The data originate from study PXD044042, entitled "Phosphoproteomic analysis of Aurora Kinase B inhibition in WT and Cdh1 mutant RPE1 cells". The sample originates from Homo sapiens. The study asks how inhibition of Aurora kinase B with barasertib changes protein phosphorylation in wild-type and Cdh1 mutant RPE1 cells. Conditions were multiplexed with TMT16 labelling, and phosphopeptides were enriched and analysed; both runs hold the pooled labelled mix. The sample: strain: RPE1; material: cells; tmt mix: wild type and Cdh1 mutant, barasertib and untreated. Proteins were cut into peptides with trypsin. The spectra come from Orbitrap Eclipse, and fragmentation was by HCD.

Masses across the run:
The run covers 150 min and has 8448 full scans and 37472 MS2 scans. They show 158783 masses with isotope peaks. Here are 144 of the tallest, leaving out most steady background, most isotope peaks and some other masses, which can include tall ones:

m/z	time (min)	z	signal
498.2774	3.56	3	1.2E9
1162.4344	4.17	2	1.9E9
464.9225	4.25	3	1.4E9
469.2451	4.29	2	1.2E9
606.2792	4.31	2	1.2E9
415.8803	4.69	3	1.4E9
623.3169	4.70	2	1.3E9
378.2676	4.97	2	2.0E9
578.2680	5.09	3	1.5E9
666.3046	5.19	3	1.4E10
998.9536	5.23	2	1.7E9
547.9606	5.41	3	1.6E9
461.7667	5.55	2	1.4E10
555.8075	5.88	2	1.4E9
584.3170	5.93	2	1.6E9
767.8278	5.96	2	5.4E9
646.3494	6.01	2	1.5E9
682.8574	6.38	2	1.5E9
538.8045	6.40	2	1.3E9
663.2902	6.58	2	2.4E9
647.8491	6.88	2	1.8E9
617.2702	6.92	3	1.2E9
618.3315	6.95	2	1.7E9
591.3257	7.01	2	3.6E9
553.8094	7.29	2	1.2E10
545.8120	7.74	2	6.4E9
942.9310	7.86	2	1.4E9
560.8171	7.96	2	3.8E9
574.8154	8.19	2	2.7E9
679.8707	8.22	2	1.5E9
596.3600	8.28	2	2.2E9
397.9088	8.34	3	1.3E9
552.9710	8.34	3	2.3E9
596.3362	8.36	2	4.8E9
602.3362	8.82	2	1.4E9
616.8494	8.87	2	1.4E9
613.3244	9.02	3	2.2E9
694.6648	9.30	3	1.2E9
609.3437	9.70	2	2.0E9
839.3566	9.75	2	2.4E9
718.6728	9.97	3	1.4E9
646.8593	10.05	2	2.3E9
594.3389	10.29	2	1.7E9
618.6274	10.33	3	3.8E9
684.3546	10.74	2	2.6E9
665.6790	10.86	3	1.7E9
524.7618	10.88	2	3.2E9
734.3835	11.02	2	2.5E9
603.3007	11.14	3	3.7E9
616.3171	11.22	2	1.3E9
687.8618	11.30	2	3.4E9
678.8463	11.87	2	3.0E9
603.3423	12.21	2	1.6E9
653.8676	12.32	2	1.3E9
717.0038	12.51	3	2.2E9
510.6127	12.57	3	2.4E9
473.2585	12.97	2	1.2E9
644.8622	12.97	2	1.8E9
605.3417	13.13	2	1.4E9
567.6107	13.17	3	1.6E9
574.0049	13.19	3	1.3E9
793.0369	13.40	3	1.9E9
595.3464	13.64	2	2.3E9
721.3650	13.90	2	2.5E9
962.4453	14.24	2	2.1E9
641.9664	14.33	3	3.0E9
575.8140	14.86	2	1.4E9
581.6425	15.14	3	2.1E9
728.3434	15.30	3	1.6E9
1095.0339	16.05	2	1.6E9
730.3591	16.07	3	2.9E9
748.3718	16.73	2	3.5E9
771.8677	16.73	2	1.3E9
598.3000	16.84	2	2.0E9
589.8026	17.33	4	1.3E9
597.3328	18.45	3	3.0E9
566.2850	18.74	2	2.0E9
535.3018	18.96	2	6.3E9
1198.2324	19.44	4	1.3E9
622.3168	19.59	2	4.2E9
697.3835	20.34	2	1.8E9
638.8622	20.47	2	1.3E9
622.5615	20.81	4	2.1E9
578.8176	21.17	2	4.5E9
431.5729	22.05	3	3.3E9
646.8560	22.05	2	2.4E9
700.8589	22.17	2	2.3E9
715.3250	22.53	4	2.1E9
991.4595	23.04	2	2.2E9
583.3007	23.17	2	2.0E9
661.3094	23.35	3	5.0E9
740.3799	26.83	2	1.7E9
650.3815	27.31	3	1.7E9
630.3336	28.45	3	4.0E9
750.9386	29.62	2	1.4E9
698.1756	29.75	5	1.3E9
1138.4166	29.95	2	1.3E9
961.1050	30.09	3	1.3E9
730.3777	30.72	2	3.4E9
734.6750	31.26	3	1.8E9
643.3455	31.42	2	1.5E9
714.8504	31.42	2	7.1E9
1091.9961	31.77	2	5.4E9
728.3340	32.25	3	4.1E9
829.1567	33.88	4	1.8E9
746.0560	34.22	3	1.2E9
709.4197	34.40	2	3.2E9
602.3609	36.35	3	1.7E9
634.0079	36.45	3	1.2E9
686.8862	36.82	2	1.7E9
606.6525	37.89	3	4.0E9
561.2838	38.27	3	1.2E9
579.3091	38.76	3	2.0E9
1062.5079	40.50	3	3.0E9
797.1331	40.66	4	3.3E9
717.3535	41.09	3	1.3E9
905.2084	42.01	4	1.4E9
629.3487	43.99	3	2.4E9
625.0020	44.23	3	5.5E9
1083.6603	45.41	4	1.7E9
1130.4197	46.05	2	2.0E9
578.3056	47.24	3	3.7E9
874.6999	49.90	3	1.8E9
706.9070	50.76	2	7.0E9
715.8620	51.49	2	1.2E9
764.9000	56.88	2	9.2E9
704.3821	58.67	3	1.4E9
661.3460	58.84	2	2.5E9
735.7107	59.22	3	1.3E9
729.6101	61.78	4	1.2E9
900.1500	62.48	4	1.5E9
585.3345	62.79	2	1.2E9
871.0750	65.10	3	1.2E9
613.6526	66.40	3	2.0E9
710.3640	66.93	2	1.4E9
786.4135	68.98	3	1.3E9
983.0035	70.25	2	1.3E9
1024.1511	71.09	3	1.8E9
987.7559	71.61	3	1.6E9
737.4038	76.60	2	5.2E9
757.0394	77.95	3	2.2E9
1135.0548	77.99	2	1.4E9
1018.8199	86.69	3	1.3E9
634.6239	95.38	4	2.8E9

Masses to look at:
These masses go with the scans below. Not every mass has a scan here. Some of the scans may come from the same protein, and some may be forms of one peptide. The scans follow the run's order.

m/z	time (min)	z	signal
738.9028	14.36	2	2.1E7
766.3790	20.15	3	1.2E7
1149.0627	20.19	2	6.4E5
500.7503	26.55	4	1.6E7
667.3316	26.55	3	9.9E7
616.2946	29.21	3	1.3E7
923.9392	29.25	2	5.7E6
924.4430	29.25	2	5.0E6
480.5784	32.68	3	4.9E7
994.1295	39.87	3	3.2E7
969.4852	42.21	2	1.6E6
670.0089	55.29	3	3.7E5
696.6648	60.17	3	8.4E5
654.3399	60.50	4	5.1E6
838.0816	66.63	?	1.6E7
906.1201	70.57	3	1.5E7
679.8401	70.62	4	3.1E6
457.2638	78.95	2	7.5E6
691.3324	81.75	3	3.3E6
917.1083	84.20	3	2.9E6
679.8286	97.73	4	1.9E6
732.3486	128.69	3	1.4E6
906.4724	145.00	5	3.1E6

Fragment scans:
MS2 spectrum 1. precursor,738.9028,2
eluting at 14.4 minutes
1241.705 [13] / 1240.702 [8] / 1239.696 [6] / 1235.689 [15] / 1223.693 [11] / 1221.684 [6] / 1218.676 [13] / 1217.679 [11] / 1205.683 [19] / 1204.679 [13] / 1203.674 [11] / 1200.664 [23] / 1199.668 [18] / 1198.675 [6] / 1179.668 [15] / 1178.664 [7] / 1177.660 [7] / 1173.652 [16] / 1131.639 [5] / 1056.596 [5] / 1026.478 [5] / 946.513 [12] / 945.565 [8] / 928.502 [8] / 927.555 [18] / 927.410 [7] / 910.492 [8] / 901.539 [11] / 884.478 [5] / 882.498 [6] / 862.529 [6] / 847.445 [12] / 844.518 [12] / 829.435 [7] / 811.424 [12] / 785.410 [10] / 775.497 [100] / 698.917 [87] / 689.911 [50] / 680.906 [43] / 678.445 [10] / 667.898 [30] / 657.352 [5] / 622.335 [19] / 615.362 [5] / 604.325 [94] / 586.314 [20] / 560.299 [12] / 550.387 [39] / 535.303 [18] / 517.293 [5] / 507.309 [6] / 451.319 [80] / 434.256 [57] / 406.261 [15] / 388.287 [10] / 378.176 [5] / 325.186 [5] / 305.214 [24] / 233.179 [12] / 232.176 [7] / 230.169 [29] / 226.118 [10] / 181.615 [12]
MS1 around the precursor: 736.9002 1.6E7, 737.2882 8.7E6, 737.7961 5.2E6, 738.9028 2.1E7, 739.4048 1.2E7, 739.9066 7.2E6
Best hit: (+304.21)-ETS(+79.97)PQVK(+304.21)
Certainty: secure
Alternatives: none
From: RNA exonuclease 4 (REXO4, Q9GZR2)
Fragment assignments:
- y(4), 775.497
- b(3)-H3PO4, 604.325
- y(1), 451.319
- b(1), 434.256
- parent-H3PO4^2, 689.911
- y(2), 550.387
- intact tag, 305.214
- b(2), 535.303
- a(1), 406.261
- y(5)-H3PO4, 844.518
- y(3), 678.445
- internal PQ, 226.118
- y(6)-H3PO4, 945.565
- b(6)-H3PO4, 928.502
- b(5)-H3PO4, 829.435
- b(5), 927.410
- a(2), 507.309
- b(6), 1026.478
- internal PQV, 325.186
- b(2)-H2O, 517.293

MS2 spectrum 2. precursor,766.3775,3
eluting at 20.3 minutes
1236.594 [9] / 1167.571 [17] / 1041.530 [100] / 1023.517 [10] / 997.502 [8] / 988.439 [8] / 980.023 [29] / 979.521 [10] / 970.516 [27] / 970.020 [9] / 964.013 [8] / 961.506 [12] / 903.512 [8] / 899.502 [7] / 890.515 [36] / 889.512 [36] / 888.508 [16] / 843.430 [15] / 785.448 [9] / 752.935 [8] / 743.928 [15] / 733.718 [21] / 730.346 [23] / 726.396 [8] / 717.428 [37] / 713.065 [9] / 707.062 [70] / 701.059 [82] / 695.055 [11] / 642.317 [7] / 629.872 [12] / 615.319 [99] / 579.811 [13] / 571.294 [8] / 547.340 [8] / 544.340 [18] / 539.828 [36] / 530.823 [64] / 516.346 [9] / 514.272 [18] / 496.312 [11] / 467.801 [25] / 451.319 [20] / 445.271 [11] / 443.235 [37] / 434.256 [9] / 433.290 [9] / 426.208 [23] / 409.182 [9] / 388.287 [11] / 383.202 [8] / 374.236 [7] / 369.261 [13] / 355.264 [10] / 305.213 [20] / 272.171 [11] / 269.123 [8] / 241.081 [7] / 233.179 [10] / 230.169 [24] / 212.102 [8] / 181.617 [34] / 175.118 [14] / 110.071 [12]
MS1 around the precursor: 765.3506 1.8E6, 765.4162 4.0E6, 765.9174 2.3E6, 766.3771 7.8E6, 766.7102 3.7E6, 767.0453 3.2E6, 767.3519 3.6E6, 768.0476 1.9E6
Best hit: (+304.21)-K(+304.21)QS(+79.97)GS(+79.97)PTLDTAPNGR
Certainty: secure
Alternatives: none
From: Sodium-dependent neutral amino acid transporter B(0)AT2 (SLC6A15, Q9H2J7)
Fragment assignments:
- y(10), 1041.530
- y(6), 615.319
- y(4), 443.235
- b(3)-H3PO4^2, 467.801
- y(4)-NH3, 426.208
- y(7), 730.346
- parent-H3PO4^3, 733.718
- intact tag, 305.213
- y(5), 514.272
- y(12)-H3PO4, 1167.571
- y(8), 843.430
- y(1), 175.118
- b(5)-H3PO4^2, 579.811
- b(1)^2, 369.261
- b(4)-H3PO4^2, 496.312
- y(10)-H2O, 1023.517
- b(2)^2, 433.290
- internal PNG, 269.123

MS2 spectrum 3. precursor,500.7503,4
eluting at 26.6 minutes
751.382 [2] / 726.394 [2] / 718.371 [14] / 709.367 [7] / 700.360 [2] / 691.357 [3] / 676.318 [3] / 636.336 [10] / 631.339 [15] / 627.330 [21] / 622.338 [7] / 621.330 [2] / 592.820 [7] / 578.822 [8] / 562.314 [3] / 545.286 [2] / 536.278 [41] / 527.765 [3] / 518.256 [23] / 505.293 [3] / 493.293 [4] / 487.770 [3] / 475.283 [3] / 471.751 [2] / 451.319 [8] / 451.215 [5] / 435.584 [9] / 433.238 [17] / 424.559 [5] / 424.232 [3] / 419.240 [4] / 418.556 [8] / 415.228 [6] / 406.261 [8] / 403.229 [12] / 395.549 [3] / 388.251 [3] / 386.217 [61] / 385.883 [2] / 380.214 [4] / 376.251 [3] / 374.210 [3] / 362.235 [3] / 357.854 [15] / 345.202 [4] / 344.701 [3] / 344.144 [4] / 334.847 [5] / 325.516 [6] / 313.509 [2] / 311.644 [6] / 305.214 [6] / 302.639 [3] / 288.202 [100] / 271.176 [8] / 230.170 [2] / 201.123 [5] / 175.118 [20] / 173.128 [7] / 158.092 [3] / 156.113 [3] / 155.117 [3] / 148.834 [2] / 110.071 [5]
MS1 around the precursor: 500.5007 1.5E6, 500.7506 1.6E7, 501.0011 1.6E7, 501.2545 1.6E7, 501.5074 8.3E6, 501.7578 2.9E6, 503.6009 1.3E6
Best hit: (+304.21)-TSTDRHS(+79.97)LSLDDIR
Certainty: probable
Alternatives: (+304.21)-TST(+79.97)DRHSLSLDDIR [outside chance]
From: FERM domain-containing protein 6 (FRMD6, Q96NE9)
Fragment assignments (best match):
- y(2), 288.202
- b(7)-H3PO4^2, 536.278
- y(4), 518.256
- y(1), 175.118
- b(5)^2, 433.238
- y(5), 631.339
- y(6), 718.371
- y(3), 403.229
- b(9)-H3PO4^2, 636.336
- b(1), 406.261
- y(2)-NH3, 271.176
- internal LS-CO, 173.128
- b(8)-H3PO4^2, 592.820
- b(4), 709.367
- intact tag, 305.214
- internal LS, 201.123
- b(6)^3, 334.847
- Imm-H, 110.071
- b(2), 493.293
- internal LDD, 344.144
- y(1)-NH3, 158.092
- b(2)-H2O, 475.283
- b(9)-H2O^2, 676.318
- b(4)-H2O, 691.357
- b(5)-H2O^2, 424.232
- y(6)-H2O, 700.360

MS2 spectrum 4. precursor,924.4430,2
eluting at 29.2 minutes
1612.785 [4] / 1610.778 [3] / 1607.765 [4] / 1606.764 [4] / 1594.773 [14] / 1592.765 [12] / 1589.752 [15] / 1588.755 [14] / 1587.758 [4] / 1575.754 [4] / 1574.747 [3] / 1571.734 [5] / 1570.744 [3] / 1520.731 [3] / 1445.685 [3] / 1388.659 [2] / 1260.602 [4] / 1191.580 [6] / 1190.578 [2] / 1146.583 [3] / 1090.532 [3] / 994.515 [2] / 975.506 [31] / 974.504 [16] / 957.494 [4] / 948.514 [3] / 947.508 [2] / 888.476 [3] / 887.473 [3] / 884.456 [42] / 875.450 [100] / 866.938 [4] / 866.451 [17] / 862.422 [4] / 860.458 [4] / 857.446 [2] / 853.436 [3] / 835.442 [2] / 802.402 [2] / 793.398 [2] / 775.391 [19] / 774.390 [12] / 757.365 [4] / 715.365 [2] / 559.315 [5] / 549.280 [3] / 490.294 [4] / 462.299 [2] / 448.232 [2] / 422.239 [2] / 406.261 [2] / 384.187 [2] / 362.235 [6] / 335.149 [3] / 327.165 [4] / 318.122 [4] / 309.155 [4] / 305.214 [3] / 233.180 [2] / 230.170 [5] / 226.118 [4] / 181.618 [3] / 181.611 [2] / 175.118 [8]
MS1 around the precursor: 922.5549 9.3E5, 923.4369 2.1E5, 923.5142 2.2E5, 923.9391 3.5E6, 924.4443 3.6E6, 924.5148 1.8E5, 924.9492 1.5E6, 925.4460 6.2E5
Best hit: (+304.21)-GQS(+79.97)TDSLPQTIC(+57.02)R via the M+1 peak
Certainty: secure
Alternatives: none
From: FERM domain-containing protein 6 (FRMD6, Q96NE9)
Fragment assignments:
- b(7)-H3PO4, 975.506
- b(5)-H3PO4, 775.391
- y(8), 974.504
- y(6), 774.390
- y(1), 175.118
- b(1), 362.235
- y(10) isotope, 1191.580
- b(3)-H3PO4, 559.315
- internal PQT-H2O, 309.155
- y(6)-NH3, 757.365
- internal PQT, 327.165
- b(2), 490.294
- y(2)-NH3, 318.122
- b(6)-H3PO4, 862.422
- y(7) isotope, 888.476
- intact tag, 305.214
- y(2), 335.149
- y(7), 887.473
- y(4), 549.280
- y(10), 1190.578
- y(3), 448.232
- a(2), 462.299

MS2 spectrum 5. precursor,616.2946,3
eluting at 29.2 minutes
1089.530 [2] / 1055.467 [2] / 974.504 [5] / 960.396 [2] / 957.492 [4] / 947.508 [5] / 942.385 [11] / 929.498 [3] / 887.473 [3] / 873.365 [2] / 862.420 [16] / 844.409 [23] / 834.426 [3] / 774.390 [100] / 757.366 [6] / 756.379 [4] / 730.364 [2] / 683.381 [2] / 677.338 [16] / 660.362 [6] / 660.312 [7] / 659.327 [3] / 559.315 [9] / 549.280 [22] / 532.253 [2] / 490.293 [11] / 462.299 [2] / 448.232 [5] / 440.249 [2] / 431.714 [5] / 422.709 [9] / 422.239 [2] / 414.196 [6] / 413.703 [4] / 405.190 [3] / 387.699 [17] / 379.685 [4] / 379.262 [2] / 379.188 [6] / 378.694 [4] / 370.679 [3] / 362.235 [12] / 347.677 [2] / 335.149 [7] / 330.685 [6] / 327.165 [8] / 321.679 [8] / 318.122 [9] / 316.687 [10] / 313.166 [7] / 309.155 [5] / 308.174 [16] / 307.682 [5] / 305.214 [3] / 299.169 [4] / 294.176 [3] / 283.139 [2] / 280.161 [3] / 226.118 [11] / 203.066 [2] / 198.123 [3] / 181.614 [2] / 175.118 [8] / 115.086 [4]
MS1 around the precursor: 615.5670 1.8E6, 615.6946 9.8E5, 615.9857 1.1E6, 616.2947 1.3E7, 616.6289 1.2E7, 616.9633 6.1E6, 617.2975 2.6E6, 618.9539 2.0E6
Best hit: (+304.21)-GQS(+79.97)TDSLPQTIC(+57.02)R
Certainty: probable
Alternatives: none
From: FERM domain-containing protein 6 (FRMD6, Q96NE9)
Fragment assignments:
- y(6), 774.390
- y(4), 549.280
- y(6)^2, 387.699
- y(5), 677.338
- b(6)-H3PO4, 862.420
- b(1), 362.235
- b(6)-H2O, 942.385
- internal PQ, 226.118
- b(2), 490.293
- y(2)-NH3, 318.122
- b(3)-H3PO4, 559.315
- y(1), 175.118
- internal PQT, 327.165
- y(5)-NH3, 660.312
- y(2), 335.149
- b(4)-H3PO4, 660.362
- y(6)-NH3, 757.366
- y(6)-NH3^2, 379.188
- y(3), 448.232
- y(8), 974.504
- internal PQT-H2O, 309.155
- y(6)-H2O^2, 378.694
- y(6)-H2O, 756.379
- y(7), 887.473
- internal PQ-CO, 198.123
- y(5)-H2O, 659.327
- intact tag, 305.214
- internal DS, 203.066
- b(5), 873.365
- internal LPQT, 440.249
- a(2), 462.299
- b(7)-H2O, 1055.467
- b(6), 960.396
- y(4)-NH3, 532.253
- y(9), 1089.530

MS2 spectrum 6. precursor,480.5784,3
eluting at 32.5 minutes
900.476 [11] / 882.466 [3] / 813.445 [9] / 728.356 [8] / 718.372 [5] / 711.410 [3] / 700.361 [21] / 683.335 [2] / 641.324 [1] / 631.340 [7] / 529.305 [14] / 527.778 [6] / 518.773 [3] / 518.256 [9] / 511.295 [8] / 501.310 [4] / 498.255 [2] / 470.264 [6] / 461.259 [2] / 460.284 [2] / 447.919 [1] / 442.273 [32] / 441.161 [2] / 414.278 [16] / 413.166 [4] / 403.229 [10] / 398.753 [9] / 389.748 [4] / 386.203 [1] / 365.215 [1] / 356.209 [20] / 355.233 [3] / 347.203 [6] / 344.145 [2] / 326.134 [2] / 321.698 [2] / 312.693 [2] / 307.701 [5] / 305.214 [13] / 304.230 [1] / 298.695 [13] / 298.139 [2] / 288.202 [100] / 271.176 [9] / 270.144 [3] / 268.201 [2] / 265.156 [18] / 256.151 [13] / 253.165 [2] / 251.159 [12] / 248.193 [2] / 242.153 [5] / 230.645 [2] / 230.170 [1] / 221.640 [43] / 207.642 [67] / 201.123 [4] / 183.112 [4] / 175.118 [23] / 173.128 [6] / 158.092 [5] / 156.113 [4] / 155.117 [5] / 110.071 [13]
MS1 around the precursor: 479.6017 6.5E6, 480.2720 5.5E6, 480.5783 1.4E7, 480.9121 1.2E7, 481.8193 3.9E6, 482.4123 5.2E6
Against scan 3, this peptide measures about 560.26 Da lighter. The peaks in common include that scan's y(1), y(2), y(3), y(4) and y(5).
Best hit: (+304.21)-HSLS(+79.97)LDDIR
Certainty: secure
Alternatives: none
From: FERM domain-containing protein 6 (FRMD6, Q96NE9)
Fragment assignments:
- y(2), 288.202
- b(1)^2, 221.640
- b(1), 442.273
- y(1), 175.118
- y(6)-H3PO4, 700.361
- b(4)-H3PO4^2, 356.209
- b(2)^2, 265.156
- a(1), 414.278
- b(2), 529.305
- Imm-H, 110.071
- intact tag, 305.214
- b(2)-H2O^2, 256.151
- y(8)-H3PO4, 900.476
- y(3), 403.229
- y(4), 518.256
- y(2)-NH3, 271.176
- y(7)-H3PO4, 813.445
- b(2)-H2O, 511.295
- y(5), 631.340
- internal SL-CO, 173.128
- b(7)-H3PO4^2, 527.778
- b(6)-H3PO4^2, 470.264
- y(1)-NH3, 158.092
- internal SL-H2O, 183.112
- internal SL, 201.123
- a(2), 501.310
- b(4)-H3PO4, 711.410
- b(3)-H2O^2, 312.693
- internal LDD, 344.145
- b(3)^2, 321.698
- parent-H3PO4^3, 447.919
- y(3)-NH3, 386.203

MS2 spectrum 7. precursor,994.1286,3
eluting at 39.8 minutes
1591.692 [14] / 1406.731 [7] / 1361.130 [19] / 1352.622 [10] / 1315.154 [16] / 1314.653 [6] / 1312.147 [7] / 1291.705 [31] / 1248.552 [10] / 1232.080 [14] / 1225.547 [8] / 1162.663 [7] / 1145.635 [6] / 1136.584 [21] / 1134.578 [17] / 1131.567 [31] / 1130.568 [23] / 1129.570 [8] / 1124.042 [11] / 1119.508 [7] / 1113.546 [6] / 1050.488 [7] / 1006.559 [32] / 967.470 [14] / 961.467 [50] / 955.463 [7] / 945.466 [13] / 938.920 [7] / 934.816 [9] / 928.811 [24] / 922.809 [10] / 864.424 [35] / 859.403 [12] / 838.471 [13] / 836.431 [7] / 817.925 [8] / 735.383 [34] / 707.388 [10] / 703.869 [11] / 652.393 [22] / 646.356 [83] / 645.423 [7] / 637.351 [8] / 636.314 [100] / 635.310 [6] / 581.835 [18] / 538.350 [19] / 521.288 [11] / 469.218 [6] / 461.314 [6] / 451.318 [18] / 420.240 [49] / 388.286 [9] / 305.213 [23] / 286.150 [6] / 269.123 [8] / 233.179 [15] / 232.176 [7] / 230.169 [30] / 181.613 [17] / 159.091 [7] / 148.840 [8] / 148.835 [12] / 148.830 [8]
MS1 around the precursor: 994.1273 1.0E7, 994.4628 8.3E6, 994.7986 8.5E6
Best hit: (+304.21)-DTDVEEGS(+79.97)EVEDERPAWNSK(+304.21)
Certainty: secure
Alternatives: none
From: Sodium-dependent neutral amino acid transporter B(0)AT2 (SLC6A15, Q9H2J7)
Fragment assignments:
- b(3), 636.314
- y(8)^2, 646.356
- parent-H3PO4^3, 961.467
- b(1), 420.240
- b(5), 864.424
- b(4), 735.383
- y(6), 1006.559
- y(8), 1291.705
- intact tag, 305.213
- y(3), 652.393
- y(2), 538.350
- y(1), 451.318
- y(7)^2, 581.835
- y(19)-H3PO4^2, 1232.080
- b(12)-H3PO4, 1591.692
- y(4), 838.471
- y(14)-H3PO4^2, 945.466
- y(17)-H3PO4^2, 1124.042
- b(2), 521.288
- y(9)^2, 703.869
- b(9)-H3PO4, 1248.552
- a(4), 707.388
- y(8)-H2O^2, 637.351
- y(11)^2, 817.925
- b(7), 1050.488
- b(8)-H3PO4, 1119.508
- b(14)-H3PO4^2, 938.920
- y(7), 1162.663
- Imm-W, 159.091
- y(9), 1406.731
- a(5), 836.431
- y(7)-NH3, 1145.635
- internal ER, 286.150
- internal PAWN, 469.218

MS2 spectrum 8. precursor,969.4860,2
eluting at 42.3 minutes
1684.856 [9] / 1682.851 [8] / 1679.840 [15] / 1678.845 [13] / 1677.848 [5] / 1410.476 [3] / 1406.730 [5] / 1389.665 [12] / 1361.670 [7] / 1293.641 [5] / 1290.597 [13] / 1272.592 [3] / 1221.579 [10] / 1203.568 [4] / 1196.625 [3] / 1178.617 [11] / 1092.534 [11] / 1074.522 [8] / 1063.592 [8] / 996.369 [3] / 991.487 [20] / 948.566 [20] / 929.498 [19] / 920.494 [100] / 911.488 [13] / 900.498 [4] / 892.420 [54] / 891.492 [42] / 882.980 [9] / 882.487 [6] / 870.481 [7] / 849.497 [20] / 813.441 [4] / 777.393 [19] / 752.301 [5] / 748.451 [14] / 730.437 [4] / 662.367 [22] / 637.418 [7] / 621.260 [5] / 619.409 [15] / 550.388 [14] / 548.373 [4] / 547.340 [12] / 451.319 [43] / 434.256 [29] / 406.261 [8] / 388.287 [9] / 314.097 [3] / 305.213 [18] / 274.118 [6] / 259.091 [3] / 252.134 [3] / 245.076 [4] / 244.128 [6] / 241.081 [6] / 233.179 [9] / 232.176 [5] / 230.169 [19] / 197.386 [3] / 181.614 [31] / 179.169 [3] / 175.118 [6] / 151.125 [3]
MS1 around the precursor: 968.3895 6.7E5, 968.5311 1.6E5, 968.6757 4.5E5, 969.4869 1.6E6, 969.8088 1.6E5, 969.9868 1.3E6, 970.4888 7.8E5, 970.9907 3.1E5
Best hit: (+304.21)-ELDDDVTES(+79.97)VK(+304.21)
Certainty: secure
Alternatives: none
From: Sodium-dependent neutral amino acid transporter B(0)AT2 (SLC6A15, Q9H2J7)
Fragment assignments:
- parent-H3PO4^2, 920.494
- b(5), 892.420
- y(1), 451.319
- b(1), 434.256
- b(3), 662.367
- b(6), 991.487
- y(5)-H3PO4, 849.497
- y(6)-H3PO4, 948.566
- b(4), 777.393
- intact tag, 305.213
- y(3)-H3PO4, 619.409
- y(2), 550.388
- y(4)-H3PO4, 748.451
- b(9)-H3PO4, 1290.597
- b(10)-H3PO4, 1389.665
- b(2), 547.340
- b(7), 1092.534
- y(8)-H3PO4, 1178.617
- b(8), 1221.579
- y(7)-H3PO4, 1063.592
- a(1), 406.261
- b(7)-H2O, 1074.522
- y(9)-H3PO4, 1293.641
- y(10)-H3PO4, 1406.730
- b(8)-H2O, 1203.568

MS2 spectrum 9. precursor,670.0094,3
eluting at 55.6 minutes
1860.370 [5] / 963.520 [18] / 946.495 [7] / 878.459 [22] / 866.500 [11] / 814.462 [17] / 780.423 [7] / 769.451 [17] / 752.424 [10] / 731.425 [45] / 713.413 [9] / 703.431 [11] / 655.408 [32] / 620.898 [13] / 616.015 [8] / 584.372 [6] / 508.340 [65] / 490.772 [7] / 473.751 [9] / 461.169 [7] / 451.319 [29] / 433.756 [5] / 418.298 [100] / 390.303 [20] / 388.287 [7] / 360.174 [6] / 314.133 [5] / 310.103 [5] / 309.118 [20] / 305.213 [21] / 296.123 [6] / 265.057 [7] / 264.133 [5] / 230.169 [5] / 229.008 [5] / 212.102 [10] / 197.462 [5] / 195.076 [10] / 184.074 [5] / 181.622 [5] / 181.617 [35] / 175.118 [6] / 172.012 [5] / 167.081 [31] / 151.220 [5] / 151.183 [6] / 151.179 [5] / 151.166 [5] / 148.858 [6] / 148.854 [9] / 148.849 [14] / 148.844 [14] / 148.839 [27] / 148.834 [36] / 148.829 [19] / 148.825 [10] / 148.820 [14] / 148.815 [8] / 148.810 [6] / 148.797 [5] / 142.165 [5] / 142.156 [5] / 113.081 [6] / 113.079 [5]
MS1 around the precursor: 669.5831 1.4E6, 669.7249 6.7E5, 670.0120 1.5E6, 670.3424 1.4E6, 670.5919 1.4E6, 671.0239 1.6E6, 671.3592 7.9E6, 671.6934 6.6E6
Best hit: (+304.21)-IPSEM(+15.99)PS(+79.97)PNFGK(+304.21)
Certainty: secure
Alternatives: none
From: Sodium-dependent neutral amino acid transporter B(0)AT2 (SLC6A15, Q9H2J7)
Fragment assignments:
- b(1), 418.298
- y(2), 508.340
- b(4), 731.425
- y(3), 655.408
- y(1), 451.319
- b(5), 878.459
- intact tag, 305.213
- a(1), 390.303
- b(5)-CH4SO, 814.462
- y(4), 769.451
- y(5), 866.500
- a(4), 703.431
- internal PN, 212.102
- y(4)-NH3, 752.424
- b(4)-H2O, 713.413
- internal PS(+79.97), 265.057
- internal PSEM(+15.99), 461.169
- internal PSE-H2O, 296.123
- b(3)-H2O, 584.372
- internal PSE, 314.133
- y(5)^2, 433.756

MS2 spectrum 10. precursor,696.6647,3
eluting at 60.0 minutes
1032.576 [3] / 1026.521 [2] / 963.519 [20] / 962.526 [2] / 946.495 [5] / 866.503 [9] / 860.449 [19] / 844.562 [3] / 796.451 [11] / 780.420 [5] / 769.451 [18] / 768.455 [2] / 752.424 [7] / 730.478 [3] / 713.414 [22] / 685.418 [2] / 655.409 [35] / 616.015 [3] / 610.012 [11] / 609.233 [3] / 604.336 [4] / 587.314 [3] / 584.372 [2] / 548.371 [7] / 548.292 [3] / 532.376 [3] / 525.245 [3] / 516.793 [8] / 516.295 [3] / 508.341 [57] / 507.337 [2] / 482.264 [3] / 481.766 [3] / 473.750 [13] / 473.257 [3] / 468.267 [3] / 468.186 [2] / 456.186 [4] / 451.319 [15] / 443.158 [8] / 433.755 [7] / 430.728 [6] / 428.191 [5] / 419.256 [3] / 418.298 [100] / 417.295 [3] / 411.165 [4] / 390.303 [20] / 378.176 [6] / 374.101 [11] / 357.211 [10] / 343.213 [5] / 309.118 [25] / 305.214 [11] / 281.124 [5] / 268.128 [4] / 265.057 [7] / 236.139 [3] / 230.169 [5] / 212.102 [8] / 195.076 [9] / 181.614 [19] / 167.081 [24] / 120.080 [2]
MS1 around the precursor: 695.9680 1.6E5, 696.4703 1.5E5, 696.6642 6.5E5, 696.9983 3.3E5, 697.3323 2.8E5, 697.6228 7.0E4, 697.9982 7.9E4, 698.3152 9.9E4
Against scan 9, this peptide measures about 79.97 Da heavier. Shared peaks include that scan's b(1), y(1), y(2), y(3), y(4), y(5) and y(5)^2.
Best hit: (+304.21)-IPS(+79.97)EM(+15.99)PS(+79.97)PNFGK(+304.21)
Certainty: secure
Alternatives: none
From: Sodium-dependent neutral amino acid transporter B(0)AT2 (SLC6A15, Q9H2J7)
Fragment assignments:
- b(1), 418.298
- y(2), 508.341
- y(3), 655.409
- b(4)-H3PO4, 713.414
- a(1), 390.303
- b(5)-H3PO4, 860.449
- y(4), 769.451
- y(1), 451.319
- intact tag, 305.214
- y(5), 866.503
- y(7)-H3PO4^2, 516.793
- internal PN, 212.102
- y(4)-NH3, 752.424
- y(5)^2, 433.755
- internal PS(+79.97), 265.057
- y(7)-H3PO4, 1032.576
- y(6)-H3PO4^2, 468.267
- Imm-F, 120.080
- b(3)-H3PO4, 584.372

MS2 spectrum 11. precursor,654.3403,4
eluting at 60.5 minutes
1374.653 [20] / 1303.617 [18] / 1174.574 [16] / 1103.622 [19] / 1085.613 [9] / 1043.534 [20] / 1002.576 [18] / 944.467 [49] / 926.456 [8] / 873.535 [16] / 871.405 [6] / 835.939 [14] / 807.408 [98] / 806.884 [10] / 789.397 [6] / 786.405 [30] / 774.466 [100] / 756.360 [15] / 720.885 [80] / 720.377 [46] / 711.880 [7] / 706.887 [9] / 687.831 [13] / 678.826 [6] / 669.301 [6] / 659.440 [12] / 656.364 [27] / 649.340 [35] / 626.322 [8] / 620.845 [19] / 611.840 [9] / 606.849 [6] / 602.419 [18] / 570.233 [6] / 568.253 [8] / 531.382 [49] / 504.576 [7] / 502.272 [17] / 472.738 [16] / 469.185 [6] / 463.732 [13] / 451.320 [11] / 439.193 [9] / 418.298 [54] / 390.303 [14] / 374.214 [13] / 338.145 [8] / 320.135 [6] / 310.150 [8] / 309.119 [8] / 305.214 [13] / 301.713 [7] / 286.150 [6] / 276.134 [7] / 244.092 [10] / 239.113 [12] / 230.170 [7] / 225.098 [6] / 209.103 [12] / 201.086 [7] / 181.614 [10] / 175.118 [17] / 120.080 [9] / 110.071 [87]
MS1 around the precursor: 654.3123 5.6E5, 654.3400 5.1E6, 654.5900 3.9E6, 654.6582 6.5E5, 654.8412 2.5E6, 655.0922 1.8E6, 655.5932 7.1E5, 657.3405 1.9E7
Best hit: (+304.21)-ILAGDVETHAEMVHSAFQAQR
Certainty: secure
Alternatives: none
From: Adenylyl cyclase-associated protein 2 (CAP2, P40123)
Fragment assignments:
- b(5), 774.466
- y(7), 807.408
- Imm-H, 110.071
- b(11)^2, 720.885
- b(1), 418.298
- y(8), 944.467
- b(2), 531.382
- y(6), 720.377
- y(5), 649.340
- b(12)^2, 786.405
- b(10)^2, 656.364
- y(12), 1374.653
- y(9), 1043.534
- b(8), 1103.622
- b(9)^2, 620.845
- b(7), 1002.576
- y(11), 1303.617
- b(3), 602.419
- y(1), 175.118
- y(4), 502.272
- y(8)^2, 472.738
- b(6), 873.535
- y(10), 1174.574
- y(13)^2, 756.360
- a(1), 390.303
- b(13)^2, 835.939
- y(8)-H2O^2, 463.732
- intact tag, 305.214
- y(3), 374.214
- y(12)^2, 687.831
- internal HA, 209.103
- internal TH, 239.113
- b(4), 659.440
- y(14)^2, 806.884
- internal AGD, 244.092
- internal ETHA, 439.193
- b(8)-H2O, 1085.613
- Imm-F, 120.080
- b(9)-H2O^2, 611.840
- internal HAE, 338.145
- y(8)-H2O, 926.456
- internal THA, 310.150
- y(13)^3, 504.576
- b(11)-H2O^2, 711.880
- internal AE, 201.086
- internal FQ, 276.134
- internal HAEM, 469.185
- internal HS, 225.098
- internal HAE-H2O, 320.135
- y(12)-H2O^2, 678.826
- y(15)^2, 871.405
- y(2)-NH3, 286.150
- y(7)-H2O, 789.397

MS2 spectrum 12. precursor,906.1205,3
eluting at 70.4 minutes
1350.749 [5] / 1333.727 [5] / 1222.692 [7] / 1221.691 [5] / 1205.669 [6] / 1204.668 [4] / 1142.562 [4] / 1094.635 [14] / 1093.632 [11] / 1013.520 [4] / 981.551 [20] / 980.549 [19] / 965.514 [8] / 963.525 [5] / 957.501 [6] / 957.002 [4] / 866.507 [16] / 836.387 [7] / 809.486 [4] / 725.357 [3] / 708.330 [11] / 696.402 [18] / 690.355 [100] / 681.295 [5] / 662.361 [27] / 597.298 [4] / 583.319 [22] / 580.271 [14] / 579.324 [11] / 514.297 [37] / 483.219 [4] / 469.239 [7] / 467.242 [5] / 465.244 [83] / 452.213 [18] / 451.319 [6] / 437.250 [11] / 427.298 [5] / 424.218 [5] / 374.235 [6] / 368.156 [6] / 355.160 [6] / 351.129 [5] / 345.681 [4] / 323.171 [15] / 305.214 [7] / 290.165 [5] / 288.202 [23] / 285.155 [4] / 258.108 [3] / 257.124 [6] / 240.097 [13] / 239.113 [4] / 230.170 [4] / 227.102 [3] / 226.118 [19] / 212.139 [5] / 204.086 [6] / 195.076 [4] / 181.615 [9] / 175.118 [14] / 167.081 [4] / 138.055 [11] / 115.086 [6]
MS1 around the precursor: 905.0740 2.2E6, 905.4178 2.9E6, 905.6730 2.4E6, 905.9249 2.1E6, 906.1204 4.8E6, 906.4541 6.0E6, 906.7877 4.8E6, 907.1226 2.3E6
Best hit: (+304.21)-C(+57.02)PQPPQEQQQLNGLIS(+79.97)PELR
Certainty: secure
Alternatives: none
From: N-alpha-acetyltransferase 30 (NAA30, Q147X3)
Fragment assignments:
- b(3), 690.355
- b(1), 465.244
- y(4), 514.297
- a(3), 662.361
- y(2), 288.202
- y(5)-H3PO4, 583.319
- y(9)-H3PO4 isotope, 981.551
- y(9)-H3PO4, 980.549
- internal PQ, 226.118
- internal PPQE, 452.213
- y(6)-H3PO4, 696.402
- y(8)-H3PO4, 866.507
- internal PQP, 323.171
- y(1), 175.118
- internal PPQEQ, 580.271
- y(10)-H3PO4 isotope, 1094.635
- internal QE-H2O, 240.097
- internal PPQEQQ, 708.330
- a(1), 437.250
- y(10)-H3PO4, 1093.632
- intact tag, 305.214
- y(11)-H3PO4 isotope, 1222.692
- internal PQE, 355.160
- internal QQ, 257.124
- y(11)-H3PO4, 1221.691
- y(5), 681.295
- internal LNG, 285.155
- y(7)-H3PO4, 809.486
- internal PQEQ, 483.219
- internal PE, 227.102
- internal QE, 258.108

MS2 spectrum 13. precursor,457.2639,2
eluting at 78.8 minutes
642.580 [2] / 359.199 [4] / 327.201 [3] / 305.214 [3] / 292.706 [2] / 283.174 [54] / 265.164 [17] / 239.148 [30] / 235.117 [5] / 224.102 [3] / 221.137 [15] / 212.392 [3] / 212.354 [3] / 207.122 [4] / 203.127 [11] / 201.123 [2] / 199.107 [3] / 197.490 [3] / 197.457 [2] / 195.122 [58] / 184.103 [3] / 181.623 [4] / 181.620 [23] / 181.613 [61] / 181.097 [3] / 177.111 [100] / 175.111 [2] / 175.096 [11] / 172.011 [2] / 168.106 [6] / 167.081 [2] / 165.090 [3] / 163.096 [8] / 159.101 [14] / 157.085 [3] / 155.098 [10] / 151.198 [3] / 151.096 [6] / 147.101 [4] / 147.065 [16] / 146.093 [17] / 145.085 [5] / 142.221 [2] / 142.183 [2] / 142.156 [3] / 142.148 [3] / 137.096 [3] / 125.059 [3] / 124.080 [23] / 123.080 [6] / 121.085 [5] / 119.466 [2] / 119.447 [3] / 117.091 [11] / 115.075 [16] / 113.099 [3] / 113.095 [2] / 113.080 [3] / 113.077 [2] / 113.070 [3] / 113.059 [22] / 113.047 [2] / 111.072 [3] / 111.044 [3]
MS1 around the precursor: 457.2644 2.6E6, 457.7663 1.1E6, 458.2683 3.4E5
Best hit: no peptide assigned

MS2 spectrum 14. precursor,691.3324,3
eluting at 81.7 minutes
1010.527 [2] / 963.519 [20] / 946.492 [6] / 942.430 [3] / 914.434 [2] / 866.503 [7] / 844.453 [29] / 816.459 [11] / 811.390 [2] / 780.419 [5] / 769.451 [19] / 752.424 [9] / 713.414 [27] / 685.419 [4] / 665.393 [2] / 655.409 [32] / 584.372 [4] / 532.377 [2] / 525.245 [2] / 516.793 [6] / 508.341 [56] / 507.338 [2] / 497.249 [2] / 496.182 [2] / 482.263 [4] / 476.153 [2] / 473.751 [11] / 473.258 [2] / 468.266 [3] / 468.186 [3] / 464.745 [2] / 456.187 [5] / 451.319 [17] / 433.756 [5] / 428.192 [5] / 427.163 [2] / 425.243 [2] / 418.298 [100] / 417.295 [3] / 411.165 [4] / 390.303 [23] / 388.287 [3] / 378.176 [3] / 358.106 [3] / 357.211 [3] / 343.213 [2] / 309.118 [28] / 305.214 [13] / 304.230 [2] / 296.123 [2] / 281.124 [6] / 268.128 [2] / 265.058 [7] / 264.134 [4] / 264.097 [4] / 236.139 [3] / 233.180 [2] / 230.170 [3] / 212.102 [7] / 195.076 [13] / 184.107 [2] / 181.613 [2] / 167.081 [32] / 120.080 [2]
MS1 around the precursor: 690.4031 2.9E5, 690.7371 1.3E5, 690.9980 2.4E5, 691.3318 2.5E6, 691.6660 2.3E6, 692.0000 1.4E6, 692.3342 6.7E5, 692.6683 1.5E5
Relative to scan 10, this peptide measures about 16.00 Da lighter. Recurring here: that scan's b(1), y(1), y(2), y(3), y(4), y(5) and y(5)^2.
Best hit: (+304.21)-IPS(+79.97)EMPS(+79.97)PNFGK(+304.21)
Certainty: secure
Alternatives: none
From: Sodium-dependent neutral amino acid transporter B(0)AT2 (SLC6A15, Q9H2J7)
Fragment assignments:
- b(1), 418.298
- y(2), 508.341
- y(3), 655.409
- b(5)-H3PO4, 844.453
- b(4)-H3PO4, 713.414
- a(1), 390.303
- y(4), 769.451
- y(1), 451.319
- intact tag, 305.214
- y(4)-NH3, 752.424
- internal PS(+79.97), 265.058
- internal PN, 212.102
- y(5), 866.503
- y(7)-H3PO4^2, 516.793
- y(5)^2, 433.756
- b(3)-H3PO4, 584.372
- y(6)-H3PO4^2, 468.266
- b(5), 942.430
- y(5)-NH3^2, 425.243
- internal PS(+79.97)PN, 476.153
- Imm-F, 120.080
- b(4), 811.390
- internal PN-CO, 184.107
- a(5), 914.434

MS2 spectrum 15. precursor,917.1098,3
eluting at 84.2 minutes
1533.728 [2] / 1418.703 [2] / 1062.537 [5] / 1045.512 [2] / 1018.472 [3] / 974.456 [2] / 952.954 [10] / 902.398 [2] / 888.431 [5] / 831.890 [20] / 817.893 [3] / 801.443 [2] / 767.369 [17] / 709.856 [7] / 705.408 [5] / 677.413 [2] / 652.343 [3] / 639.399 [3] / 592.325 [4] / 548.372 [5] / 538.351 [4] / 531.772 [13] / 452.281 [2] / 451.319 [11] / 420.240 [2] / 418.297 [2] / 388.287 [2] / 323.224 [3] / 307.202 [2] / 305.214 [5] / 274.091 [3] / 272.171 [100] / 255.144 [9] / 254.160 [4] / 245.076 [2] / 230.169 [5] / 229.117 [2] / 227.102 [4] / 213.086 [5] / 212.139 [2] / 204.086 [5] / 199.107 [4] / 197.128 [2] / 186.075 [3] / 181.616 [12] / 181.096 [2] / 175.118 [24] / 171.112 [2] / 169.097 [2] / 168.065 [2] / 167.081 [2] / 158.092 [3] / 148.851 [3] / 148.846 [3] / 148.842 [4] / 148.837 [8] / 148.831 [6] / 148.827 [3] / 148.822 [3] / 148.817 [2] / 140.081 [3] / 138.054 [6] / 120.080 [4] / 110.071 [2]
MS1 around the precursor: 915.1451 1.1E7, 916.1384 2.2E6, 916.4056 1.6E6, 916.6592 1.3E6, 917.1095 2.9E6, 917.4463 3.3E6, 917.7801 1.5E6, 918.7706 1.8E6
Best hit: (+304.21)-DRLEEDLQDDEIEMLVDDPR
Certainty: secure
Alternatives: none
From: FERM domain-containing protein 6 (FRMD6, Q96NE9)
Fragment assignments:
- y(2), 272.171
- y(1), 175.118
- b(11)^2, 831.890
- b(10)^2, 767.369
- b(6)^2, 531.772
- b(13)^2, 952.954
- y(2)-NH3, 255.144
- b(9)^2, 709.856
- internal DP, 213.086
- b(12)^2, 888.431
- b(6), 1062.537
- intact tag, 305.214
- y(2)-H2O, 254.160
- y(1)-NH3, 158.092
- b(8)^2, 652.343
- b(14)^2, 1018.472
- b(1), 420.240
- b(6)-NH3, 1045.512
- b(10), 1533.728
- b(9), 1418.703
- y(8), 974.456
- internal ED, 245.076
- b(4)-NH3, 801.443
- internal DL, 229.117

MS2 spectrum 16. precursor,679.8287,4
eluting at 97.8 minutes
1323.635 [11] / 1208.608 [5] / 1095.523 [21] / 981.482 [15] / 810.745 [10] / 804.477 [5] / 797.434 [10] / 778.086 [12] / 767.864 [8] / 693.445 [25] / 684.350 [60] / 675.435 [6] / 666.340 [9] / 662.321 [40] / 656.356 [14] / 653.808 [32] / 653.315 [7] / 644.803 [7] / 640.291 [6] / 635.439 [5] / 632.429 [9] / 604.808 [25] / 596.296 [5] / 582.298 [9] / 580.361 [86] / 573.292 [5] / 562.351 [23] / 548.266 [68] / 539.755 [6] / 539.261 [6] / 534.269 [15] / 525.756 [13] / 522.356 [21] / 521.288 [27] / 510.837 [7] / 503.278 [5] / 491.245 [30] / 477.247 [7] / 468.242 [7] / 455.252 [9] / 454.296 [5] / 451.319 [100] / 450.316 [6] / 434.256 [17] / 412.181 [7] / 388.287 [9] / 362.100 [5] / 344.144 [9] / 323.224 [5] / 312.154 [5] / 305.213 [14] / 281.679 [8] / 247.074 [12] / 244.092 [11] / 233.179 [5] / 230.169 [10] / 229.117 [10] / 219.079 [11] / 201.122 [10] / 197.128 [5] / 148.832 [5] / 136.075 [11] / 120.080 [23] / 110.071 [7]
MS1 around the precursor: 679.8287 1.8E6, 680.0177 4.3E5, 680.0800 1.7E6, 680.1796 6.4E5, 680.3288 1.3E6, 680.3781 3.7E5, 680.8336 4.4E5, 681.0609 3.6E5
Best hit: (+304.21)-ESYIS(+79.97)DNLDLDMDQLEK(+304.21)
Certainty: secure
Alternatives: none
From: FERM domain-containing protein 6 (FRMD6, Q96NE9)
Fragment assignments:
- y(1), 451.319
- y(2), 580.361
- b(3), 684.350
- b(2), 521.288
- y(3), 693.445
- y(2)-H2O, 562.351
- b(7)-H3PO4, 1095.523
- b(1), 434.256
- b(6)-H3PO4, 981.482
- intact tag, 305.213
- a(3), 656.356
- internal DM, 247.074
- Imm-Y, 136.075
- b(9)-H3PO4, 1323.635
- internal DM-CO, 219.079
- internal DQ, 244.092
- b(4), 797.434
- internal LD-CO, 201.122
- internal LD, 229.117
- internal DLD, 344.144
- b(3)-H2O, 666.340
- y(2)-H2O^2, 281.679
- y(3)-H2O, 675.435
- y(4)-NH3, 804.477
- b(2)-H2O, 503.278
- b(8)-H3PO4, 1208.608
- internal DMD, 362.100

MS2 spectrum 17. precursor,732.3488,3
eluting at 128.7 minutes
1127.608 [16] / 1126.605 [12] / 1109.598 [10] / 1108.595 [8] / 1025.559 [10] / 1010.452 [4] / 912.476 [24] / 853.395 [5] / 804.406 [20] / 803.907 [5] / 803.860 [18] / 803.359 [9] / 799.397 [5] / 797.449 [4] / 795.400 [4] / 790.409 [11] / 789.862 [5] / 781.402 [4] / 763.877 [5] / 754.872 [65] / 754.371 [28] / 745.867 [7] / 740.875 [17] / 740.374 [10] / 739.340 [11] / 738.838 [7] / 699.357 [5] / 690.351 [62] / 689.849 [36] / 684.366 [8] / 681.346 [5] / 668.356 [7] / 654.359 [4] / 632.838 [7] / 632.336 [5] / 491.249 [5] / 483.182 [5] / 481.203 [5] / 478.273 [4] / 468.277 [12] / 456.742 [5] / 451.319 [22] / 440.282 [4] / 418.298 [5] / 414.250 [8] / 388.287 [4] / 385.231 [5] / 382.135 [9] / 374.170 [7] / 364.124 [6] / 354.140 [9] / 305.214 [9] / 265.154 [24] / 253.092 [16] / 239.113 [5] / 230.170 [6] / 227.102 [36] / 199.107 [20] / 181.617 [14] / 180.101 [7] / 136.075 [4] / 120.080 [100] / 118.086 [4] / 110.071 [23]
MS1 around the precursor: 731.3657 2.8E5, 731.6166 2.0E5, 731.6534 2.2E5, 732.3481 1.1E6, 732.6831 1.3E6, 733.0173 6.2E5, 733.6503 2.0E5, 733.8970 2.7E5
Best hit: (+304.21)-YFS(+79.97)LDLTHDEVPEFV
Certainty: secure
Alternatives: none
From: FERM domain-containing protein 6 (FRMD6, Q96NE9)
Fragment assignments:
- Imm-F, 120.080
- b(9)-H3PO4^2, 689.849
- b(10)-H3PO4^2, 754.371
- y(2), 265.154
- b(5)-H3PO4, 912.476
- Imm-H, 110.071
- b(7)-H3PO4 isotope, 1127.608
- b(7)-H3PO4, 1126.605
- b(1), 468.277
- b(9)^2 isotope, 739.340
- b(6)-H3PO4, 1025.559
- intact tag, 305.214
- internal THD, 354.140
- internal HDE, 382.135
- b(10)^2, 803.359
- b(3)-H3PO4, 684.366
- b(9)^2, 738.838
- internal PEF, 374.170
- b(8)-H3PO4^2 isotope, 632.838
- internal HDE-H2O, 364.124
- y(4), 491.249
- internal HDEV, 481.203
- b(11)-H3PO4^2, 803.907
- internal THDE, 483.182
- b(8)-H3PO4^2, 632.336
- y(1), 118.086
- b(4)-H3PO4, 797.449
- Imm-Y, 136.075
- b(5), 1010.452
- a(1), 440.282

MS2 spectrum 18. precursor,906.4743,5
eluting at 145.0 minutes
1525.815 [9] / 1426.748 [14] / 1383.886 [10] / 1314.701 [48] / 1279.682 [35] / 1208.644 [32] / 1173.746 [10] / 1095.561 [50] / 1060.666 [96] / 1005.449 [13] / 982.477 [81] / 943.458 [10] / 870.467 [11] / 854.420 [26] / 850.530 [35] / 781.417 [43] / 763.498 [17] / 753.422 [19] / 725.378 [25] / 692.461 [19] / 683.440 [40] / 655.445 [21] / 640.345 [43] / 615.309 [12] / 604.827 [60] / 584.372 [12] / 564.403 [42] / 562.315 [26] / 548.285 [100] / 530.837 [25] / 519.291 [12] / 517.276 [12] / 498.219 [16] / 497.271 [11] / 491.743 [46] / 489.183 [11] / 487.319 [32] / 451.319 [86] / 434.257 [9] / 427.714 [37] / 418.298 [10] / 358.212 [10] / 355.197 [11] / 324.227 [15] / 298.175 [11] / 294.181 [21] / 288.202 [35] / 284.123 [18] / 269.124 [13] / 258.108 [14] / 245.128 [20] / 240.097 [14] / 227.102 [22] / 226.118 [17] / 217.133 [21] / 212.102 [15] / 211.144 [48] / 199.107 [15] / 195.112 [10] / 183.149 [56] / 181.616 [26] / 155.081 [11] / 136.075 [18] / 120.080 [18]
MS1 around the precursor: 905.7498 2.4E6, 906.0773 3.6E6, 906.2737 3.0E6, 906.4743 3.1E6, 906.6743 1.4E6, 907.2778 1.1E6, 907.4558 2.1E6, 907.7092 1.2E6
Best hit: (+304.21)-SSEM(+15.99)NILIPQDGDYREFPIPEQFK(+304.21)TAWDGSK(+304.21) via the M+1 peak
Certainty: uncertain
Alternatives: (+304.21)-EQYSRLSGGGHYNSFSPDLALDSPGTDHFVIIAQLK(+304.21) [outside chance]
From: Adenylyl cyclase-associated protein 2 (CAP2, P40123), if the peptide is right
Fragment assignments (best match):
- y(1), 451.319
- b(6), 982.477
- b(7), 1095.561
- b(8), 1208.644
- Imm-Y, 136.075
- Imm-F, 120.080

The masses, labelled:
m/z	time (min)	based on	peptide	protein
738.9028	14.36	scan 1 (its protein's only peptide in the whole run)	(+304.21)-ETS(+79.97)PQVK(+304.21)	REXO4 (rests on one peptide)
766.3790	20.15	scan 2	(+304.21)-K(+304.21)QS(+79.97)GS(+79.97)PTLDTAPNGR	SLC6A15
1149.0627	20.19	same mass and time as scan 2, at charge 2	(+304.21)-K(+304.21)QS(+79.97)GS(+79.97)PTLDTAPNGR	SLC6A15
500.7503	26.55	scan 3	(+304.21)-TSTDRHS(+79.97)LSLDDIR (site uncertain)	FRMD6
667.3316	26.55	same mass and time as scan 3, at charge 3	(+304.21)-TSTDRHS(+79.97)LSLDDIR (site uncertain)	FRMD6
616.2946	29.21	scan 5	(+304.21)-GQS(+79.97)TDSLPQTIC(+57.02)R	FRMD6
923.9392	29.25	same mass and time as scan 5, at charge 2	(+304.21)-GQS(+79.97)TDSLPQTIC(+57.02)R	FRMD6
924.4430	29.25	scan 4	(+304.21)-GQS(+79.97)TDSLPQTIC(+57.02)R via the M+1 peak	FRMD6
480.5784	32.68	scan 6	(+304.21)-HSLS(+79.97)LDDIR	FRMD6
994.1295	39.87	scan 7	(+304.21)-DTDVEEGS(+79.97)EVEDERPAWNSK(+304.21)	SLC6A15
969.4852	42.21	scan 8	(+304.21)-ELDDDVTES(+79.97)VK(+304.21)	SLC6A15
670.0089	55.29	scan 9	(+304.21)-IPSEM(+15.99)PS(+79.97)PNFGK(+304.21)	SLC6A15
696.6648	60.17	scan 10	(+304.21)-IPS(+79.97)EM(+15.99)PS(+79.97)PNFGK(+304.21)	SLC6A15
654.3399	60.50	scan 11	(+304.21)-ILAGDVETHAEMVHSAFQAQR	CAP2
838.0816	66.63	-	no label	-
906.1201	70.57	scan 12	(+304.21)-C(+57.02)PQPPQEQQQLNGLIS(+79.97)PELR	NAA30
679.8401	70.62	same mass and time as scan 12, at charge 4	(+304.21)-C(+57.02)PQPPQEQQQLNGLIS(+79.97)PELR	NAA30
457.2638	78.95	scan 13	no label	-
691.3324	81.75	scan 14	(+304.21)-IPS(+79.97)EMPS(+79.97)PNFGK(+304.21)	SLC6A15
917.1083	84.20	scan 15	(+304.21)-DRLEEDLQDDEIEMLVDDPR	FRMD6
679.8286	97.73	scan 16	(+304.21)-ESYIS(+79.97)DNLDLDMDQLEK(+304.21)	FRMD6
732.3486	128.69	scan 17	(+304.21)-YFS(+79.97)LDLTHDEVPEFV	FRMD6
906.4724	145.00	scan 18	(+304.21)-SSEM(+15.99)NILIPQDGDYREFPIPEQFK(+304.21)TAWDGSK(+304.21) via the M+1 peak (uncertain)	CAP2, if the peptide is right

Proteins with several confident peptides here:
- Scans 2, 7, 8, 9, 10 and 14: 4 peptides of Sodium-dependent neutral amino acid transporter B(0)AT2 (SLC6A15, Q9H2J7). These scans cover residues 11-21, 48-67, 681-692 and 697-711 of its 730 residues.
- Scans 3, 4, 5, 6, 15, 16 and 17: 6 peptides of FERM domain-containing protein 6 (FRMD6, Q96NE9). These scans cover residues 348-364, 444-463, 520-532, 536-549 and 607-621 of its 622 residues.